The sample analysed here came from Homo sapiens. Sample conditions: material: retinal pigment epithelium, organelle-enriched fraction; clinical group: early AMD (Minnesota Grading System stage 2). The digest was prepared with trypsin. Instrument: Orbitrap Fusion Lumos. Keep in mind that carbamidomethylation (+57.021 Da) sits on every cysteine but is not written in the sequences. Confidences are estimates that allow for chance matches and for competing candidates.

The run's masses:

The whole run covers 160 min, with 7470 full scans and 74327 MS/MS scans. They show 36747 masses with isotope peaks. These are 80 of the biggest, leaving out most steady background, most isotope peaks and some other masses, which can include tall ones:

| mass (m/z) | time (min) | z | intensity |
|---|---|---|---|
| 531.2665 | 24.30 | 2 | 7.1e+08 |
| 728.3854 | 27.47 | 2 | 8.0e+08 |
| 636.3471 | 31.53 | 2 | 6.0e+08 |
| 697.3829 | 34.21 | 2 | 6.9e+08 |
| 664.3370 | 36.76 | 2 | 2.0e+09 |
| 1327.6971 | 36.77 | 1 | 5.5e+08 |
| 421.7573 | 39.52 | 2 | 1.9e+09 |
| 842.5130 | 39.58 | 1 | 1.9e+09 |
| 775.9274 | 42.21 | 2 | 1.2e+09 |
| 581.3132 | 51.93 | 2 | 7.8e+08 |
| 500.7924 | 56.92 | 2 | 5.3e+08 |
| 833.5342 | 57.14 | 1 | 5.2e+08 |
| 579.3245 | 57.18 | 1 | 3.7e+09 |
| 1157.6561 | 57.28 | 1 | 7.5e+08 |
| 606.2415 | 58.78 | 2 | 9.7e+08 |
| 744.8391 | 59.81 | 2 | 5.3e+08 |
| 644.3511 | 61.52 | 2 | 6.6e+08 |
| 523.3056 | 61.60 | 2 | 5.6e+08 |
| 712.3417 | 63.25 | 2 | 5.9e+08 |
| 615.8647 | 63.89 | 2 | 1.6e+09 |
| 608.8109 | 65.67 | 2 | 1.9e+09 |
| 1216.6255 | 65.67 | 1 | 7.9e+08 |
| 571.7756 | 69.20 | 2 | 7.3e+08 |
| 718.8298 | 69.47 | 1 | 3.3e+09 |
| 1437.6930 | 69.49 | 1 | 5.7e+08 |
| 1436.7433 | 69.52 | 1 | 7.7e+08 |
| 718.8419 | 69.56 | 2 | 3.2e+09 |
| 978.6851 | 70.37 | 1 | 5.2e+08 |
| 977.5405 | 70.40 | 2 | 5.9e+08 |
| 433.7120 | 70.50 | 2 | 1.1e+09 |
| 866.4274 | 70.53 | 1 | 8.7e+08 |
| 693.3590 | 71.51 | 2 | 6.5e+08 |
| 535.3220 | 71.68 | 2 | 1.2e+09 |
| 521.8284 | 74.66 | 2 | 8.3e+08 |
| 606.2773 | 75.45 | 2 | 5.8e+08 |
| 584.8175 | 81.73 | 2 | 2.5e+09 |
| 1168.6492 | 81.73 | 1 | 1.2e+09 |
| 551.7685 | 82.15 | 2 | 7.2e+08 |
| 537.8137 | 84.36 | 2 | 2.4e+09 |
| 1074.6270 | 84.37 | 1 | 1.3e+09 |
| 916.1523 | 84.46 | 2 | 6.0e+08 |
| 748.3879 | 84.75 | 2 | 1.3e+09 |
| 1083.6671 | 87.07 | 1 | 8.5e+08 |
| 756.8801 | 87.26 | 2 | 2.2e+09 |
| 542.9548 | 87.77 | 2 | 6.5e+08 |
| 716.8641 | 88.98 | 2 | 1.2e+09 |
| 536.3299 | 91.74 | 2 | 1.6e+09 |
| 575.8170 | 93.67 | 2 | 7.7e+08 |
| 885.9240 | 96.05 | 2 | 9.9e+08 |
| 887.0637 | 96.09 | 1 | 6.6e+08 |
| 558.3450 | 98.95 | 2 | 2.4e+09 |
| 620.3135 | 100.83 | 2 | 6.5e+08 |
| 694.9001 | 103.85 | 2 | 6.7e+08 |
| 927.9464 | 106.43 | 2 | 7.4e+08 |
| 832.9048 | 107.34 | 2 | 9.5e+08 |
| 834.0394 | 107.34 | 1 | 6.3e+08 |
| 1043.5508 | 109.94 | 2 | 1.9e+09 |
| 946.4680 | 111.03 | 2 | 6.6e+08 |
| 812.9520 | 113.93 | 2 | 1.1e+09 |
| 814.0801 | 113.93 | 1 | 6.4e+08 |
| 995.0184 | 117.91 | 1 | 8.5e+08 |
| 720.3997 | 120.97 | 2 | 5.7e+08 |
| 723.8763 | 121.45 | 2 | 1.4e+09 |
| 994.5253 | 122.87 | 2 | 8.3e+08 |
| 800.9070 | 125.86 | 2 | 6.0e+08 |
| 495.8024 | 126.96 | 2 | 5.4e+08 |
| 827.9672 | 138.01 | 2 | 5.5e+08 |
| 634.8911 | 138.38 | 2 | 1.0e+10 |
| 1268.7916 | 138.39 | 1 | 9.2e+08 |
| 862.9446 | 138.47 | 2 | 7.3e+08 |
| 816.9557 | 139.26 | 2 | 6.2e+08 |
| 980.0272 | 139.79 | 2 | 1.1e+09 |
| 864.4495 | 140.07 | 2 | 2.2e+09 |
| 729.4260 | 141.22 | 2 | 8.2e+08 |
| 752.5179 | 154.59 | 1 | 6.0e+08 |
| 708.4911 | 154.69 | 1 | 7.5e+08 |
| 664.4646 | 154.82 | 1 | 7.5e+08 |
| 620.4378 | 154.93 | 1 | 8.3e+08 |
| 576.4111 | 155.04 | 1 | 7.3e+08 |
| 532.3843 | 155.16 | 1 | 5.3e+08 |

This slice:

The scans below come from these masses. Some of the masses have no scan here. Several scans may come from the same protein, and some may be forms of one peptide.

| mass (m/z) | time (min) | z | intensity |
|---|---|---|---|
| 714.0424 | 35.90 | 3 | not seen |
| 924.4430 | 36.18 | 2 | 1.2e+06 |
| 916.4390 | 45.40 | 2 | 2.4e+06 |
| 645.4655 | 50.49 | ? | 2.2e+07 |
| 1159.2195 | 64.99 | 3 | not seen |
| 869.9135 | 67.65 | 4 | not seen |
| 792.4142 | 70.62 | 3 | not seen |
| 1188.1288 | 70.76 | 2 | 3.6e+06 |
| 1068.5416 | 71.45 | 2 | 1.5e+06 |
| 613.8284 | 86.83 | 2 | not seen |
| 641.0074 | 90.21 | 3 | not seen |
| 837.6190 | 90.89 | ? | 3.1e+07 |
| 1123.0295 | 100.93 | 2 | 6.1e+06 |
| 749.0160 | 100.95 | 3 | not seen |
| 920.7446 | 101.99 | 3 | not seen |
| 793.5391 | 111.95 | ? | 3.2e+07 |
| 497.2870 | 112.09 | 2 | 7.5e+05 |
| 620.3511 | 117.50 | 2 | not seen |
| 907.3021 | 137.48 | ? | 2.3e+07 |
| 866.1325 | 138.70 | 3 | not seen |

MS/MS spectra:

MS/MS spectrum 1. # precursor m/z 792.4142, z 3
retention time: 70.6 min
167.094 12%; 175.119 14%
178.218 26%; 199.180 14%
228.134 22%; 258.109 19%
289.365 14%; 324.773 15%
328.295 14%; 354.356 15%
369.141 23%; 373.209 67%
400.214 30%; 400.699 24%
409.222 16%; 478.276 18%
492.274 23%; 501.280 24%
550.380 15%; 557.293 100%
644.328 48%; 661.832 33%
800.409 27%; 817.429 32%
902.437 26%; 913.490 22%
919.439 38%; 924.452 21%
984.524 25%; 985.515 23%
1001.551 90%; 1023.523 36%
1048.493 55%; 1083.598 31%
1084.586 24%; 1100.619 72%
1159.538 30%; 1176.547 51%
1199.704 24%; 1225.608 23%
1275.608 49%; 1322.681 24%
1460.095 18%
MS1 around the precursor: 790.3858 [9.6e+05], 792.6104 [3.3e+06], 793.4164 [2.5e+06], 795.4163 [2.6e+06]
Best hit: QVIHPNQIAVVQEQFSPSPEK (confident)
From: Citramalyl-CoA lyase, mitochondrial (CLYBL, Q8N0X4)
What each peak is: {"373.21": "y3+", "557.29": "y5+", "644.33": "y6+", "919.44": "y8+", "1048.49": "y9+", "1176.55": "y10+", "1275.61": "y11+", "228.13": "b2+", "478.28": "b4+", "817.43": "b7+", "409.22": "b7++", "1001.55": "b9+", "501.28": "b9++", "1100.62": "b10+", "1199.70": "b11+", "902.44": "y8-NH3+", "1159.54": "y10-NH3+", "800.41": "b7-NH3+", "400.21": "b7-H2O++", "400.70": "b7-NH3++", "913.49": "b8-NH3+", "984.52": "b9-NH3+", "492.27": "b9-H2O++", "1083.60": "b10-NH3+", "258.11": "int(QE)"}

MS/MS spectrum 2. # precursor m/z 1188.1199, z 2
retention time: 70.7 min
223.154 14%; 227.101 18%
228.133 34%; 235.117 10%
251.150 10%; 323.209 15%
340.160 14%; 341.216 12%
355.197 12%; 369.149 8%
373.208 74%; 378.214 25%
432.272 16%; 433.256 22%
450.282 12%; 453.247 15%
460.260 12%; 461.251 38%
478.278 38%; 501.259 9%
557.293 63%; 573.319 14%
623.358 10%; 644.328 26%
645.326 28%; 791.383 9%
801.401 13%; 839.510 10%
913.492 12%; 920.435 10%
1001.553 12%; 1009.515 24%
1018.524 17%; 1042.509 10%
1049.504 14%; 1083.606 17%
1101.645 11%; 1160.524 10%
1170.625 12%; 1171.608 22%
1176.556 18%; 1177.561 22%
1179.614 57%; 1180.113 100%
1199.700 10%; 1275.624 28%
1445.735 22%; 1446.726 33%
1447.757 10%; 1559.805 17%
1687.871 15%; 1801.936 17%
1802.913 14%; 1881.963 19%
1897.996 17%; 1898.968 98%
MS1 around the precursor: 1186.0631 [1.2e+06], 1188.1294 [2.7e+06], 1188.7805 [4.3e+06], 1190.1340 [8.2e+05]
Same neutral mass as scan 1, at another charge and at about the same time. Recurring here: scan 1's b4+, b9+, b11+, y3+, y5+, y6+, y10+ and y11+.
Best hit: QVIHPNQIAVVQEQFSPSPEK (confident)
From: Citramalyl-CoA lyase, mitochondrial (CLYBL, Q8N0X4)
What each peak is: {"373.21": "y3+", "557.29": "y5+", "644.33": "y6+", "791.38": "y7+", "1176.56": "y10+", "1275.62": "y11+", "1445.74": "y13+", "1898.00": "y17+", "228.13": "b2+", "341.22": "b3+", "478.28": "b4+", "1001.55": "b9+", "1199.70": "b11+", "355.20": "y3-H2O+", "1009.52": "y18-NH3++", "323.21": "b3-H2O+", "460.26": "b4-H2O+", "461.25": "b4-NH3+", "913.49": "b8-NH3+", "1083.61": "b10-NH3+", "1801.94": "b16-NH3+", "1898.97": "b17-NH3+", "450.28": "a4+", "1179.61": "prec-NH3++", "223.15": "int(IH-CO)", "227.10": "int(PE)", "251.15": "int(IH)", "340.16": "int(PNQ)", "453.25": "int(PNQI)", "1177.56": "y10+ 13C", "1180.11": "prec-NH3++ 13C"}

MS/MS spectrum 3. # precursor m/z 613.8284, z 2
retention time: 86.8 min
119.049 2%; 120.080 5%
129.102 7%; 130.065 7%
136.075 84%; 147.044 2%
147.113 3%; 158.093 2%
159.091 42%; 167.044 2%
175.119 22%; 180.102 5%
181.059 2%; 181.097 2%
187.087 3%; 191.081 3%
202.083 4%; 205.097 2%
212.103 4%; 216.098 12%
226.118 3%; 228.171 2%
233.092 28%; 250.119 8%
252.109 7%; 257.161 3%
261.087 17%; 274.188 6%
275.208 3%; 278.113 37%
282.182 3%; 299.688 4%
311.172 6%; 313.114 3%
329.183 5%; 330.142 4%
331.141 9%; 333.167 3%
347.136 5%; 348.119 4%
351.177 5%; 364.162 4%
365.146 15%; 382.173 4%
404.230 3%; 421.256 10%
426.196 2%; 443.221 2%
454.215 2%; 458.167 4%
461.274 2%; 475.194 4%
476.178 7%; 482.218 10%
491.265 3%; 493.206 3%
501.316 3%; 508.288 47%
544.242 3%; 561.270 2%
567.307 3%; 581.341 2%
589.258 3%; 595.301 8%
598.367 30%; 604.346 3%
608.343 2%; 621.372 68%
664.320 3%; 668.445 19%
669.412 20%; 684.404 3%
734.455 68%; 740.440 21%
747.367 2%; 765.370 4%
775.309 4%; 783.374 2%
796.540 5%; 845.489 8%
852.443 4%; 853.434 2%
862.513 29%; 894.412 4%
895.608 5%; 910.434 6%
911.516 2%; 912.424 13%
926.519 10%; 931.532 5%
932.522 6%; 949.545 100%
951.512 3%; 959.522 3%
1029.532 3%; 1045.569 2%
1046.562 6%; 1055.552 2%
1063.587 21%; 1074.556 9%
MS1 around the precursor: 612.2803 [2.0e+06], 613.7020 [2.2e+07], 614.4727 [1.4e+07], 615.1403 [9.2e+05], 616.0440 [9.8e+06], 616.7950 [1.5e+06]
Best hit: YNSQLLSFVR (confident)
From: Transferrin receptor protein 1 (TFRC, P02786)
What each peak is: {"175.12": "y1+", "274.19": "y2+", "421.26": "y3+", "508.29": "y4+", "621.37": "y5+", "734.46": "y6+", "862.51": "y7+", "949.55": "y8+", "1063.59": "y9+", "278.11": "b2+", "365.15": "b3+", "493.21": "b4+", "158.09": "y1-NH3+", "257.16": "y2-NH3+", "404.23": "y3-NH3+", "491.27": "y4-NH3+", "604.35": "y5-NH3+", "845.49": "y7-NH3+", "931.53": "y8-H2O+", "932.52": "y8-NH3+", "1045.57": "y9-H2O+", "1046.56": "y9-NH3+", "261.09": "b2-NH3+", "347.14": "b3-H2O+", "348.12": "b3-NH3+", "475.19": "b4-H2O+", "476.18": "b4-NH3+", "589.26": "b5-NH3+", "250.12": "a2+", "202.08": "int(NS)", "216.10": "int(SQ)", "311.17": "int(SQL-H2O)", "329.18": "int(SQL)", "330.14": "int(NSQ)", "443.22": "int(NSQL)", "461.27": "int(LLSF)", "120.08": "immonium F", "136.08": "immonium Y"}

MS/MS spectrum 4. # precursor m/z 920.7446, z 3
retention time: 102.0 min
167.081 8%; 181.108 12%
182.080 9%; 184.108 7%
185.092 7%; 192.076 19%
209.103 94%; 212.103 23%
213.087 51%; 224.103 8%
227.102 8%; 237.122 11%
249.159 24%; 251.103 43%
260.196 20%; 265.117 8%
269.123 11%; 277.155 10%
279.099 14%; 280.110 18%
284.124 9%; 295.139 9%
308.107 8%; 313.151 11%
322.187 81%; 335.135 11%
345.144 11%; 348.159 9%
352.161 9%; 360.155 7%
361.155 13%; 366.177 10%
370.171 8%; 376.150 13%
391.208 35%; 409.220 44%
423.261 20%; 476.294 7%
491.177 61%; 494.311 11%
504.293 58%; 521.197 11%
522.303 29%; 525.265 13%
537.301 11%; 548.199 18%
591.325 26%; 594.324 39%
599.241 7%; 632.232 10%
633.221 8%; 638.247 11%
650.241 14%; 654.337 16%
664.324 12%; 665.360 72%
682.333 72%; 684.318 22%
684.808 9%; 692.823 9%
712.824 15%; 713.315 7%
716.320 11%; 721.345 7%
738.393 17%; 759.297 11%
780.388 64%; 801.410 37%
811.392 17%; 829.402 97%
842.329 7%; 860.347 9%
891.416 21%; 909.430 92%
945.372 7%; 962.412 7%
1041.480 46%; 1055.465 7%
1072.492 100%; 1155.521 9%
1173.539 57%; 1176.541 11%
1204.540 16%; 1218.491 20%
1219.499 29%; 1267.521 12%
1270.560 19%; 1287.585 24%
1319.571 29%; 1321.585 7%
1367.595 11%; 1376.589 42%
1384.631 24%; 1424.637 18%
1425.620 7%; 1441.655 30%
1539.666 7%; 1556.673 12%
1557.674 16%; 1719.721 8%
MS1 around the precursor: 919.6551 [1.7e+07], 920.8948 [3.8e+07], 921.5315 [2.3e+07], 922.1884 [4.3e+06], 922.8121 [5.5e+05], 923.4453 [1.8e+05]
Best hit: AHLSICFPDYDGPNTYEDAGNYIK (confident)
From: Guanine nucleotide-binding protein G(t) subunit alpha-1 (GNAT1, P11488)
What each peak is: {"260.20": "y2+", "423.26": "y3+", "537.30": "y4+", "594.32": "y5+", "665.36": "y6+", "780.39": "y7+", "909.43": "y8+", "1072.49": "y9+", "1173.54": "y10+", "1287.59": "y11+", "1384.63": "y12+", "692.82": "y12++", "1441.66": "y13+", "1556.67": "y14+", "209.10": "b2+", "322.19": "b3+", "409.22": "b4+", "522.30": "b5+", "682.33": "b6+", "829.40": "b7+", "1041.48": "b9+", "1204.54": "b10+", "1319.57": "b11+", "1376.59": "b12+", "891.42": "y8-H2O+", "1055.47": "y9-NH3+", "1155.52": "y10-H2O+", "1270.56": "y11-NH3+", "1424.64": "y13-NH3+", "712.82": "y13-NH3++", "1539.67": "y14-NH3+", "391.21": "b4-H2O+", "504.29": "b5-H2O+", "664.32": "b6-H2O+", "811.39": "b7-H2O+", "181.11": "a2+", "494.31": "a5+", "654.34": "a6+", "801.41": "a7+", "1176.54": "a10+", "184.11": "int(PN-CO)", "185.09": "int(PD-CO)", "212.10": "int(PN)", "213.09": "int(PD)", "237.12": "int(TY-CO)", "249.16": "int(YI-CO)", "251.10": "int(DY-CO)", "265.12": "int(TY)", "269.12": "int(GPN)", "277.16": "int(YI)", "279.10": "int(DY)", "280.11": "int(CF-CO)", "295.14": "int(PNT-H2O)", "308.11": "int(CF)", "313.15": "int(PNT)", "335.14": "int(GNY)", "360.16": "int(FPD)", "361.16": "int(SIC)", "370.17": "int(GPNT)", "376.15": "int(PDY)", "491.18": "int(PDYD)", "548.20": "int(PDYDG)", "1557.67": "y14+ 13C"}

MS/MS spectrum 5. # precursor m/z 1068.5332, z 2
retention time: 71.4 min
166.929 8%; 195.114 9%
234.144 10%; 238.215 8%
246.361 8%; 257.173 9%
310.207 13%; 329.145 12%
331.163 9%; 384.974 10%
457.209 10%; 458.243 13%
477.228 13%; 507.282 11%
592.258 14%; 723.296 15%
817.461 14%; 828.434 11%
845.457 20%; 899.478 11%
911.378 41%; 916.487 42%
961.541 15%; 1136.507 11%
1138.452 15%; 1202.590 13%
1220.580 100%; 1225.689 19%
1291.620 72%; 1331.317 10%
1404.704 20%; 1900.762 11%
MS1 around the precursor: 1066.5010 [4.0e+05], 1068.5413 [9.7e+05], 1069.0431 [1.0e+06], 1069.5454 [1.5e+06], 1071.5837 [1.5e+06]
Best hit: KFAQEQIAPLVSTMDENSK (confident)
From: Short/branched chain specific acyl-CoA dehydrogenase, mitochondrial (ACADSB, P45954)
What each peak is: {"234.14": "y2+", "477.23": "y4+", "592.26": "y5+", "723.30": "y6+", "911.38": "y8+", "1220.58": "y11+", "1291.62": "y12+", "1404.70": "y13+", "845.46": "b7+", "916.49": "b8+", "1225.69": "b11+", "331.16": "y3-NH3+", "458.24": "b4-NH3+", "828.43": "b7-NH3+", "817.46": "a7+", "329.15": "int(AQE)"}

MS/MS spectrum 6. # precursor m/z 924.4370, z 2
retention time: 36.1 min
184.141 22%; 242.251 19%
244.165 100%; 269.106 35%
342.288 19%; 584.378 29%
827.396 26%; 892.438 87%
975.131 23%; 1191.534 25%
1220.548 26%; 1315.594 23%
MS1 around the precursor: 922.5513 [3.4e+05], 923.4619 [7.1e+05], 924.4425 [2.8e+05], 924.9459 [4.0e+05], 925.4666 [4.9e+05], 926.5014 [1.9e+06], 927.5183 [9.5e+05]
Best hit: KLMHMADTIEEGTM(ox)PK (doubtful) / KLMHM(ox)ADTIEEGTMPK (doubtful) / KLM(ox)HMADTIEEGTMPK (doubtful)
From: Guanine nucleotide-binding protein G(t) subunit alpha-1 (GNAT1, P11488), if the peptide is right
What each peak is, taking the likeliest candidate: {"244.17": "y2+", "827.40": "b7+", "892.44": "prec-CH4SO++"}

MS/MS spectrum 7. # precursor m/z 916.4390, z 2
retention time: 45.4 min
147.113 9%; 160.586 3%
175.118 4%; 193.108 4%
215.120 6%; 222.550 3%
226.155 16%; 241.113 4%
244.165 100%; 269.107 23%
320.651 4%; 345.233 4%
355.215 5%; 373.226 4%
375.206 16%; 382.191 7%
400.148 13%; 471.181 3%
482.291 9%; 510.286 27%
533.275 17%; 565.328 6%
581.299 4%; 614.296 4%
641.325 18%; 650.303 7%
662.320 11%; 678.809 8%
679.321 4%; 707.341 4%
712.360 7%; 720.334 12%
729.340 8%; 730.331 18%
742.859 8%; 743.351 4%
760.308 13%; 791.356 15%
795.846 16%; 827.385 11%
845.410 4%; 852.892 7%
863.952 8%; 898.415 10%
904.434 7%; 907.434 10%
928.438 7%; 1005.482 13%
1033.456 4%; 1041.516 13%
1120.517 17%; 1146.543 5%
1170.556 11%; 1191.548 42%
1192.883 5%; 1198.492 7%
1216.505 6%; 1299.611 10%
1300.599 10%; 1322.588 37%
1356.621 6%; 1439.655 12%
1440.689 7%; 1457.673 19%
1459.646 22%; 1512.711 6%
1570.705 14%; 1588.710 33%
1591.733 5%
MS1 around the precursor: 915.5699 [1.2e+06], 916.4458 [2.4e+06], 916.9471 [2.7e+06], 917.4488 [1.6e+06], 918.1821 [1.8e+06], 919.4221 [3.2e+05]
Best hit: KLMHMADTIEEGTMPK (confident)
From: Guanine nucleotide-binding protein G(t) subunit alpha-1 (GNAT1, P11488)
What each peak is: {"147.11": "y1+", "244.17": "y2+", "375.21": "y3+", "533.28": "y5+", "662.32": "y6+", "791.36": "y7+", "904.43": "y8+", "1005.48": "y9+", "1120.52": "y10+", "1191.55": "y11+", "1322.59": "y12+", "1459.65": "y13+", "730.33": "y13++", "795.85": "y14++", "373.23": "b3+", "510.29": "b4+", "641.33": "b5+", "712.36": "b6+", "827.39": "b7+", "928.44": "b8+", "1041.52": "b9+", "1170.56": "b10+", "1299.61": "b11+", "650.30": "b11++", "1356.62": "b12+", "678.81": "b12++", "1457.67": "b13+", "729.34": "b13++", "1588.71": "b14+", "226.16": "y2-H2O+", "355.22": "b3-H2O+", "1439.66": "b13-H2O+", "720.33": "b13-H2O++", "1570.71": "b14-H2O+", "345.23": "a3+", "482.29": "a4+", "907.43": "prec-H2O++", "241.11": "int(MH-CO)", "269.11": "int(MH)", "382.19": "int(LMH)", "400.15": "int(MHM)", "471.18": "int(MHMA)"}

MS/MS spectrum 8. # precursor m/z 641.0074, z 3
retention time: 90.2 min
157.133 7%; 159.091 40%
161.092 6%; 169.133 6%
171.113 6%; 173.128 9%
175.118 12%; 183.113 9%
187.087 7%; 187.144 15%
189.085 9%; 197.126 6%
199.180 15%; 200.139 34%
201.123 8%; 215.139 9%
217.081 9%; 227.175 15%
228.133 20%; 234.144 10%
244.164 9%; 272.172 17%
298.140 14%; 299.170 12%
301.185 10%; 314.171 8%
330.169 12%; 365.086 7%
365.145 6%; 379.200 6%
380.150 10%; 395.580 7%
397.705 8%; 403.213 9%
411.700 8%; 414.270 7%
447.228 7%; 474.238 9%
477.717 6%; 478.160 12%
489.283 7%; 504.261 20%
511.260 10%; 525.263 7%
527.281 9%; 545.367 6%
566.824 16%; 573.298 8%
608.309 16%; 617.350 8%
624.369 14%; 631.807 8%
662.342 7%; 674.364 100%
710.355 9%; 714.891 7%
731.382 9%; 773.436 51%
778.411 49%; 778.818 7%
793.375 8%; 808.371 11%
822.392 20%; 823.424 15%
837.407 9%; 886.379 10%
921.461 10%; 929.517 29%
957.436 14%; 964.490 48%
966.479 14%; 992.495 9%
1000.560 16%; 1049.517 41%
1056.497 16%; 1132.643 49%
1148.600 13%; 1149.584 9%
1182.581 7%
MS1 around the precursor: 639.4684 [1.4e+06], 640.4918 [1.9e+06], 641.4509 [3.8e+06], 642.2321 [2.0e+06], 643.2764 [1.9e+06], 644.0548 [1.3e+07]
Best hit: IGLHSGPCVAGVVGLTMPR (confident)
From: Retinal guanylyl cyclase 1 (GUCY2D, Q02846)
What each peak is: {"175.12": "y1+", "272.17": "y2+", "403.21": "y3+", "504.26": "y4+", "617.35": "y5+", "674.36": "y6+", "773.44": "y7+", "929.52": "y9+", "1000.56": "y10+", "171.11": "b2+", "822.39": "b8+", "411.70": "b8++", "921.46": "b9+", "992.50": "b10+", "1049.52": "b11+", "525.26": "b11++", "1148.60": "b12+", "228.13": "int(VAG)"}

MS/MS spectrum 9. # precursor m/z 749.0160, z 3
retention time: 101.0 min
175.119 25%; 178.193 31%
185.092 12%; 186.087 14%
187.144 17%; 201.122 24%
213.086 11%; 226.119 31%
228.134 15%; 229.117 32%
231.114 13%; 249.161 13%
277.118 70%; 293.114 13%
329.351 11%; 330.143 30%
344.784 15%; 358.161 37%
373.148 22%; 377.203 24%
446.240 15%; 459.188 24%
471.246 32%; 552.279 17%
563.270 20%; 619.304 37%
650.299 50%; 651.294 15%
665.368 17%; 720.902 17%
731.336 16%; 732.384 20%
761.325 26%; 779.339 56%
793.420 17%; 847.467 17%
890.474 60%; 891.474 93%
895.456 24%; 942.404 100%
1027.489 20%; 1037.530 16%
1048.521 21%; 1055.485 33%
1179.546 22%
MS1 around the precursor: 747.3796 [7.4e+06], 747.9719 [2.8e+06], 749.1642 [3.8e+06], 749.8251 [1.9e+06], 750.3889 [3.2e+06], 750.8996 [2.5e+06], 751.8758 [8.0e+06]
Best hit: VEEILEQADYLYESGETEK (confident)
From: Regulator of microtubule dynamics protein 1 (RMDN1, Q96DB5)
What each peak is: {"377.20": "y3+", "563.27": "y5+", "650.30": "y6+", "779.34": "y7+", "942.40": "y8+", "1055.49": "y9+", "229.12": "b2+", "358.16": "b3+", "471.25": "b4+", "1027.49": "b9+", "761.33": "y7-H2O+", "201.12": "a2+"}

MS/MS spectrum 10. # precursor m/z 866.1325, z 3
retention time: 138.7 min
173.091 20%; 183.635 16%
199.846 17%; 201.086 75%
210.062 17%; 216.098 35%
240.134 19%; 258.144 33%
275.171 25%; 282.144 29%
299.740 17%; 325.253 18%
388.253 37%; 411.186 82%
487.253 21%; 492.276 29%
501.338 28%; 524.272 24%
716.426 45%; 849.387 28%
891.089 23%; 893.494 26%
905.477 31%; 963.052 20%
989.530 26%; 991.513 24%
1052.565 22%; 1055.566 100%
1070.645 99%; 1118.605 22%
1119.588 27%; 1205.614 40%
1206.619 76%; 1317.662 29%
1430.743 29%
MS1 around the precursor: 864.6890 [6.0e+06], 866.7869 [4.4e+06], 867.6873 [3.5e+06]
Best hit: TASQVPVEGIAILHQFPFSSALQR (fairly confident)
From: Probable cation-transporting ATPase 13A4 (ATP13A4, Q4VNC1)
What each peak is: {"905.48": "y8+", "1317.66": "y11+", "1430.74": "y12+", "173.09": "b2+", "487.25": "b5+"}

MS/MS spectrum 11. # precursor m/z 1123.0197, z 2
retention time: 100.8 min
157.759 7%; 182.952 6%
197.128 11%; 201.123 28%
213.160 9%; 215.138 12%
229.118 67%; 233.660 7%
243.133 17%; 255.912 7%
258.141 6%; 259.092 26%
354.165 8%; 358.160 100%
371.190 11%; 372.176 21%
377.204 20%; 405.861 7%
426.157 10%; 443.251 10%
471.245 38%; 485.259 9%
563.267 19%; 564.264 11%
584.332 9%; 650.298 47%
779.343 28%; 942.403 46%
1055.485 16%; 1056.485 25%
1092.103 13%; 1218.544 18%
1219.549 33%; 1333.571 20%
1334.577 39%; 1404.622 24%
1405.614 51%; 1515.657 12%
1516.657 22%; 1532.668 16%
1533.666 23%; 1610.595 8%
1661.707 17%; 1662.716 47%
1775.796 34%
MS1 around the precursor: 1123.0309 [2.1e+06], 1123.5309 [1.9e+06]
Same neutral mass as scan 9, in a different charge state and at about the same time. The peaks in common include scan 9's b3+, b4+, y3+, y5+, y6+, y7+, y8+ and y9+.
Best hit: VEEILEQADYLYESGETEK (confident)
From: Regulator of microtubule dynamics protein 1 (RMDN1, Q96DB5)
What each peak is: {"377.20": "y3+", "563.27": "y5+", "650.30": "y6+", "779.34": "y7+", "942.40": "y8+", "1055.49": "y9+", "1218.54": "y10+", "1333.57": "y11+", "1404.62": "y12+", "1532.67": "y13+", "1661.71": "y14+", "229.12": "b2+", "358.16": "b3+", "471.25": "b4+", "584.33": "b5+", "258.14": "y2-H2O+", "1515.66": "y13-NH3+", "201.12": "a2+", "443.25": "a4+", "215.14": "int(EI-CO)", "243.13": "int(EI)", "259.09": "int(EE)", "354.17": "int(EEI-H2O)", "371.19": "int(LEQ)", "372.18": "int(EEI)", "485.26": "int(EEIL)", "1516.66": "y13-NH3+ 13C", "1533.67": "y13+ 13C"}

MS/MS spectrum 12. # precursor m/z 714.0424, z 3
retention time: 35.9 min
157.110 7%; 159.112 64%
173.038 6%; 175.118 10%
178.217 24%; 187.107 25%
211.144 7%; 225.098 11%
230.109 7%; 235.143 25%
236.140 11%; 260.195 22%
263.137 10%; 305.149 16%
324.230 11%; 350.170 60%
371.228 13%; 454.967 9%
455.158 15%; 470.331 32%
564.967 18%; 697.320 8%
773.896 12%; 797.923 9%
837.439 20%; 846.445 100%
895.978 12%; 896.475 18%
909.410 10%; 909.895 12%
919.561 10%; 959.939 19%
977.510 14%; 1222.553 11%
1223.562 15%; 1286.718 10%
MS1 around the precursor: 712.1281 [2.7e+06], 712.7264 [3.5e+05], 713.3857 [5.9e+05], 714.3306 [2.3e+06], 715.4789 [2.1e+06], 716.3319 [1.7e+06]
Best hit: SVYVPGN(deam)HTHQASYKPLLK (tentative) / SVYVPGNHTHQ(deam)ASYKPLLK (doubtful)
From: Sec1 family domain-containing protein 2 (SCFD2, Q8WU76)
What each peak is, taking the likeliest candidate: {"260.20": "y2+", "470.33": "y4+", "919.56": "y8+", "797.92": "y14++", "846.45": "y15++", "895.98": "y16++", "977.51": "y17++", "187.11": "b2+", "350.17": "b3+", "837.44": "y15-H2O++", "159.11": "a2+", "211.14": "int(PL)", "235.14": "int(VY-CO)", "263.14": "int(VY)", "324.23": "int(PLL)", "896.48": "y16++ 13C"}

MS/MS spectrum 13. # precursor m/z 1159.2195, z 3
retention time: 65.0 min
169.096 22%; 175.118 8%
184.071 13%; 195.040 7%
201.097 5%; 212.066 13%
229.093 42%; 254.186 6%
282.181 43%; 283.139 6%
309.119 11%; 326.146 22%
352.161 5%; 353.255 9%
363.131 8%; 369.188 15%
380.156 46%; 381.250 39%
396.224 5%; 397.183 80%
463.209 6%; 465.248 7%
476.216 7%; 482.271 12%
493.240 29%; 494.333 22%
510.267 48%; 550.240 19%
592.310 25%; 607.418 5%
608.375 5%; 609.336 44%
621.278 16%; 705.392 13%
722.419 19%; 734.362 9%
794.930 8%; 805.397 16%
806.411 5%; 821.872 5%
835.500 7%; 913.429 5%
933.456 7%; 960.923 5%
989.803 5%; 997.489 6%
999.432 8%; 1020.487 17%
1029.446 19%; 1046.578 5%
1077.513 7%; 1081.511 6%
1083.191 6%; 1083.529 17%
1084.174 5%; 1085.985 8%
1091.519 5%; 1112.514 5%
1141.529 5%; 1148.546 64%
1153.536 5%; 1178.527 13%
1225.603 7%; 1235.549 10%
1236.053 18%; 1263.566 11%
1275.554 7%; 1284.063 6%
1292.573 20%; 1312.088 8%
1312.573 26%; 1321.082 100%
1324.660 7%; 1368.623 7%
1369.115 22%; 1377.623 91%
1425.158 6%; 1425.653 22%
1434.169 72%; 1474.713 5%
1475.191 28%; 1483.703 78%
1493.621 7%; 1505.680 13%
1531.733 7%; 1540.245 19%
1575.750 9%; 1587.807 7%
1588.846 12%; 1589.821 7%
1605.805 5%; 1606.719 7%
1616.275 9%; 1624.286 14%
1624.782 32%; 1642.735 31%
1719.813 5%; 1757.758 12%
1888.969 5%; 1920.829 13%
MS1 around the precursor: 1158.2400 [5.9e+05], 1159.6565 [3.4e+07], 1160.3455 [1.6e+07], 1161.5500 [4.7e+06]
Best hit: NNPAIVIIGNNGQIHYDHQNDGASQALASCQR (confident)
From: Protein ERGIC-53 (LMAN1, P49257)
What each peak is: {"175.12": "y1+", "463.21": "y3+", "550.24": "y4+", "621.28": "y5+", "734.36": "y6+", "805.40": "y7+", "933.46": "y8+", "1020.49": "y9+", "1091.52": "y10+", "1148.55": "y11+", "1263.57": "y12+", "1377.62": "y13+", "1505.68": "y14+", "1642.74": "y15+", "821.87": "y15++", "1757.76": "y16+", "1920.83": "y17+", "960.92": "y17++", "1029.45": "y18++", "1085.99": "y19++", "1178.53": "y21++", "1235.55": "y22++", "1292.57": "y23++", "1321.08": "y24++", "1434.17": "y26++", "1483.70": "y27++", "1540.25": "y28++", "1575.75": "y29++", "1624.29": "y30++", "1083.19": "y30+++", "229.09": "b2+", "326.15": "b3+", "397.18": "b4+", "510.27": "b5+", "609.34": "b6+", "722.42": "b7+", "835.50": "b8+", "1284.06": "y23-NH3++", "1312.09": "y24-H2O++", "1312.57": "y24-NH3++", "1368.62": "y25-H2O++", "1369.12": "y25-NH3++", "1425.16": "y26-H2O++", "1425.65": "y26-NH3++", "1475.19": "y27-NH3++", "1531.73": "y28-NH3++", "212.07": "b2-NH3+", "309.12": "b3-NH3+", "380.16": "b4-NH3+", "493.24": "b5-NH3+", "592.31": "b6-NH3+", "705.39": "b7-NH3+", "201.10": "a2+", "369.19": "a4+", "482.27": "a5+", "1153.54": "prec-NH3+++", "169.10": "int(PA)", "282.18": "int(PAI)", "283.14": "int(NPA)", "381.25": "int(PAIV)", "396.22": "int(NPAI)", "494.33": "int(PAIVI)", "607.42": "int(PAIVII)", "1083.53": "y30+++ 13C", "1236.05": "y22++ 13C", "1624.78": "y30++ 13C"}

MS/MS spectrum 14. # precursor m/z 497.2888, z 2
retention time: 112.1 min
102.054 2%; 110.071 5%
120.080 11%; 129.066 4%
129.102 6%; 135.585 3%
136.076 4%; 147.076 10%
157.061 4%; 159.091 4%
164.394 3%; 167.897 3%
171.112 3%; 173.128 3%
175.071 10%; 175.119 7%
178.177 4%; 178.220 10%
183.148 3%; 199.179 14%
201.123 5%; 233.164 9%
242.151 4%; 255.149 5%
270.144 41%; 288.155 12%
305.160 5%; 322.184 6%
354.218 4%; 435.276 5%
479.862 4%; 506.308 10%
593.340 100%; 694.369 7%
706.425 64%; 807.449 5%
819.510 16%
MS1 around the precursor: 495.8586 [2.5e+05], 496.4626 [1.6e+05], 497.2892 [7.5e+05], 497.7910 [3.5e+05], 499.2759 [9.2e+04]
Best hit: SSLISALFR (confident)
From: ATP-binding cassette sub-family C member 4 (ABCC4, O15439)
What each peak is: {"175.12": "y1+", "322.18": "y2+", "435.28": "y3+", "506.31": "y4+", "593.34": "y5+", "706.43": "y6+", "819.51": "y7+", "175.07": "b2+", "288.16": "b3+", "305.16": "y2-NH3+", "157.06": "b2-H2O+", "270.14": "b3-H2O+", "147.08": "a2+", "173.13": "int(SL-CO)", "201.12": "int(SL)", "120.08": "immonium F"}

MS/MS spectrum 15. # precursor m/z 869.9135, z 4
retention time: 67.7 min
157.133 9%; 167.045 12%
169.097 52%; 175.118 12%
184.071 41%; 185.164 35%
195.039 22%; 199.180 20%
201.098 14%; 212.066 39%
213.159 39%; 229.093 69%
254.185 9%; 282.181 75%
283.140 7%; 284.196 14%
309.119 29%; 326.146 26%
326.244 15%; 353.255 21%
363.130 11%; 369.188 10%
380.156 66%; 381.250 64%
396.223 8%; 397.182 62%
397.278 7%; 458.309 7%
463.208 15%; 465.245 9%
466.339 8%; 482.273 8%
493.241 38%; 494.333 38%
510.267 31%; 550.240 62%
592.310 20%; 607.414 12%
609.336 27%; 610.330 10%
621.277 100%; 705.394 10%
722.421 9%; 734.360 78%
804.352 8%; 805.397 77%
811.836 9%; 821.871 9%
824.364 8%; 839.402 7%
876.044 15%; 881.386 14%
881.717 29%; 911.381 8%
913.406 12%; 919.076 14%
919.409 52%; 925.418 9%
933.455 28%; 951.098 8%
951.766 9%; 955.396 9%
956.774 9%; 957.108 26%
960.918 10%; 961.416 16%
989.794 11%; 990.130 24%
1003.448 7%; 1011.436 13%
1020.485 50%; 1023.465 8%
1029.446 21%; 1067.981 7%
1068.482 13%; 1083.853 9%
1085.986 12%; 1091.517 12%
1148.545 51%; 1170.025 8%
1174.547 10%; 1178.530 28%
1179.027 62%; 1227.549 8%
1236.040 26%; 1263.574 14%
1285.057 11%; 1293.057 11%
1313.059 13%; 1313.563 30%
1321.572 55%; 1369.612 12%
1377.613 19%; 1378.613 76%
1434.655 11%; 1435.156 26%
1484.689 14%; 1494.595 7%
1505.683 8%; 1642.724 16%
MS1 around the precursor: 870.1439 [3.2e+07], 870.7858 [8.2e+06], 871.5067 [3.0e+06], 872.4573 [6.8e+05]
Relative to scan 13, this peptide measures about 0.99 Da heavier. Recurring here: scan 13's y13+, y14+, y15+, y15++, y17++, y18++, y19++ and y21++. Moved by the same mass, divided by the ion's charge: scan 13's y22++ to 1236.04, y23++ to 1293.06, y24++ to 1321.57, y26++ to 1434.66.
Best hit: NNPAIVIIGNN(deam)GQIHYDHQNDGASQALASCQR (fairly confident)
From: Protein ERGIC-53 (LMAN1, P49257)
What each peak is: {"175.12": "y1+", "463.21": "y3+", "550.24": "y4+", "621.28": "y5+", "734.36": "y6+", "805.40": "y7+", "933.46": "y8+", "1020.49": "y9+", "1091.52": "y10+", "1148.55": "y11+", "1263.57": "y12+", "1377.61": "y13+", "1505.68": "y14+", "1642.72": "y15+", "821.87": "y15++", "960.92": "y17++", "1029.45": "y18++", "1085.99": "y19++", "1178.53": "y21++", "1236.04": "y22++", "824.36": "y22+++", "1293.06": "y23++", "1321.57": "y24++", "881.39": "y24+++", "919.08": "y25+++", "1434.66": "y26++", "956.77": "y26+++", "989.79": "y27+++", "229.09": "b2+", "326.15": "b3+", "397.18": "b4+", "510.27": "b5+", "609.34": "b6+", "722.42": "b7+", "1313.06": "y24-NH3++", "1369.61": "y25-NH3++", "212.07": "b2-NH3+", "309.12": "b3-NH3+", "380.16": "b4-NH3+", "493.24": "b5-NH3+", "592.31": "b6-NH3+", "705.39": "b7-NH3+", "201.10": "a2+", "369.19": "a4+", "482.27": "a5+", "169.10": "int(PA)", "185.16": "int(IV-CO)", "213.16": "int(IV)", "282.18": "int(PAI)", "283.14": "int(NPA)", "284.20": "int(AIV)", "326.24": "int(IVI)", "381.25": "int(PAIV)", "396.22": "int(NPAI)", "397.28": "int(AIVI)", "494.33": "int(PAIVI)", "607.41": "int(PAIVII)", "881.72": "y24+++ 13C", "957.11": "y26+++ 13C", "961.42": "y17++ 13C", "990.13": "y27+++ 13C", "1179.03": "y21++ 13C", "1313.56": "y24-NH3++ 13C", "1435.16": "y26++ 13C"}

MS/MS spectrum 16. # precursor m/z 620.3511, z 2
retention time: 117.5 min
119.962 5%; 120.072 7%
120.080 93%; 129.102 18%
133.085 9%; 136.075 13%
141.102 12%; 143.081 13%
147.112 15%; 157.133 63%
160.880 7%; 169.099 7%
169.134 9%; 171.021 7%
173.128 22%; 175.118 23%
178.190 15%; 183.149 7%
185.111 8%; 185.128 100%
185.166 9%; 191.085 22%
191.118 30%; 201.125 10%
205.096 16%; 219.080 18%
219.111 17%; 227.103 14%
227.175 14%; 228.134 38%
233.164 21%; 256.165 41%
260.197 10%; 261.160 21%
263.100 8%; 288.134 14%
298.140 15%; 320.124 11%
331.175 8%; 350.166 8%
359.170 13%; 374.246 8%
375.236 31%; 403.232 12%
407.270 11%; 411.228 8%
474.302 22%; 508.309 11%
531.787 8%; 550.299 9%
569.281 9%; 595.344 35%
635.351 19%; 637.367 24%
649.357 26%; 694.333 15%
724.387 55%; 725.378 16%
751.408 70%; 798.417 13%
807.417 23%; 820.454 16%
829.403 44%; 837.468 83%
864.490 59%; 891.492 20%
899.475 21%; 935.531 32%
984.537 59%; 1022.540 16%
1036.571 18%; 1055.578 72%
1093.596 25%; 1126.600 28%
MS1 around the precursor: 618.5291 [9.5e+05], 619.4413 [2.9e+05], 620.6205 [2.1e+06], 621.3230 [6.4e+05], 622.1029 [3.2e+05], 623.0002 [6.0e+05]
Best hit: LAAFLESTFLK (confident)
From: Nuclear receptor-binding protein 2 (NRBP2, Q9NSY0)
What each peak is: {"147.11": "y1+", "260.20": "y2+", "508.31": "y4+", "595.34": "y5+", "724.39": "y6+", "837.47": "y7+", "984.54": "y8+", "1055.58": "y9+", "1126.60": "y10+", "185.13": "b2+", "256.17": "b3+", "403.23": "b4+", "1093.60": "b10+", "129.10": "y1-H2O+", "157.13": "a2+", "375.24": "a4+", "143.08": "int(AA)", "191.12": "int(AF-CO)", "219.11": "int(AF)", "233.16": "int(FL-CO)", "261.16": "int(FL)", "120.08": "immonium F"}

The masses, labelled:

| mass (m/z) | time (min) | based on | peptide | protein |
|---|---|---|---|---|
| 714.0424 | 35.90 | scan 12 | SVYVPGN(deam)HTHQASYKPLLK (site uncertain) | SCFD2 |
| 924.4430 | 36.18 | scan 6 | KLMHMADTIEEGTM(ox)PK (only a guess) | GNAT1, if the peptide is right |
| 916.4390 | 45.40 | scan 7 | KLMHMADTIEEGTMPK | GNAT1 |
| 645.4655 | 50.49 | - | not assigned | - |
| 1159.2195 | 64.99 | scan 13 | NNPAIVIIGNNGQIHYDHQNDGASQALASCQR | LMAN1 |
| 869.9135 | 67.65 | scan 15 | NNPAIVIIGNN(deam)GQIHYDHQNDGASQALASCQR | LMAN1 |
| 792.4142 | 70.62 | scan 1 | QVIHPNQIAVVQEQFSPSPEK | CLYBL |
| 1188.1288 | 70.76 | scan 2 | QVIHPNQIAVVQEQFSPSPEK | CLYBL |
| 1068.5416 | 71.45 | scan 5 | KFAQEQIAPLVSTMDENSK | ACADSB |
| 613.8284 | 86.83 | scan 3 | YNSQLLSFVR | TFRC |
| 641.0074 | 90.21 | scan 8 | IGLHSGPCVAGVVGLTMPR | GUCY2D |
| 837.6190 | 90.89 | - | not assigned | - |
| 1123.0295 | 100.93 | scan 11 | VEEILEQADYLYESGETEK | RMDN1 |
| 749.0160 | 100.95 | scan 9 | VEEILEQADYLYESGETEK | RMDN1 |
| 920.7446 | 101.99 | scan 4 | AHLSICFPDYDGPNTYEDAGNYIK | GNAT1 |
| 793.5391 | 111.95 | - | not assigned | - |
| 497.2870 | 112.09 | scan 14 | SSLISALFR | ABCC4 |
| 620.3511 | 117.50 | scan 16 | LAAFLESTFLK | NRBP2 |
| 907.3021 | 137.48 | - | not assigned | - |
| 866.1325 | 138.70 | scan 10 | TASQVPVEGIAILHQFPFSSALQR | ATP13A4 |

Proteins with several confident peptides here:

- Scans 4 and 7: 2 peptides of Guanine nucleotide-binding protein G(t) subunit alpha-1 (GNAT1, P11488). These scans cover residues 102-117 and 277-300 of its 350 residues. Scan 6 may belong here too.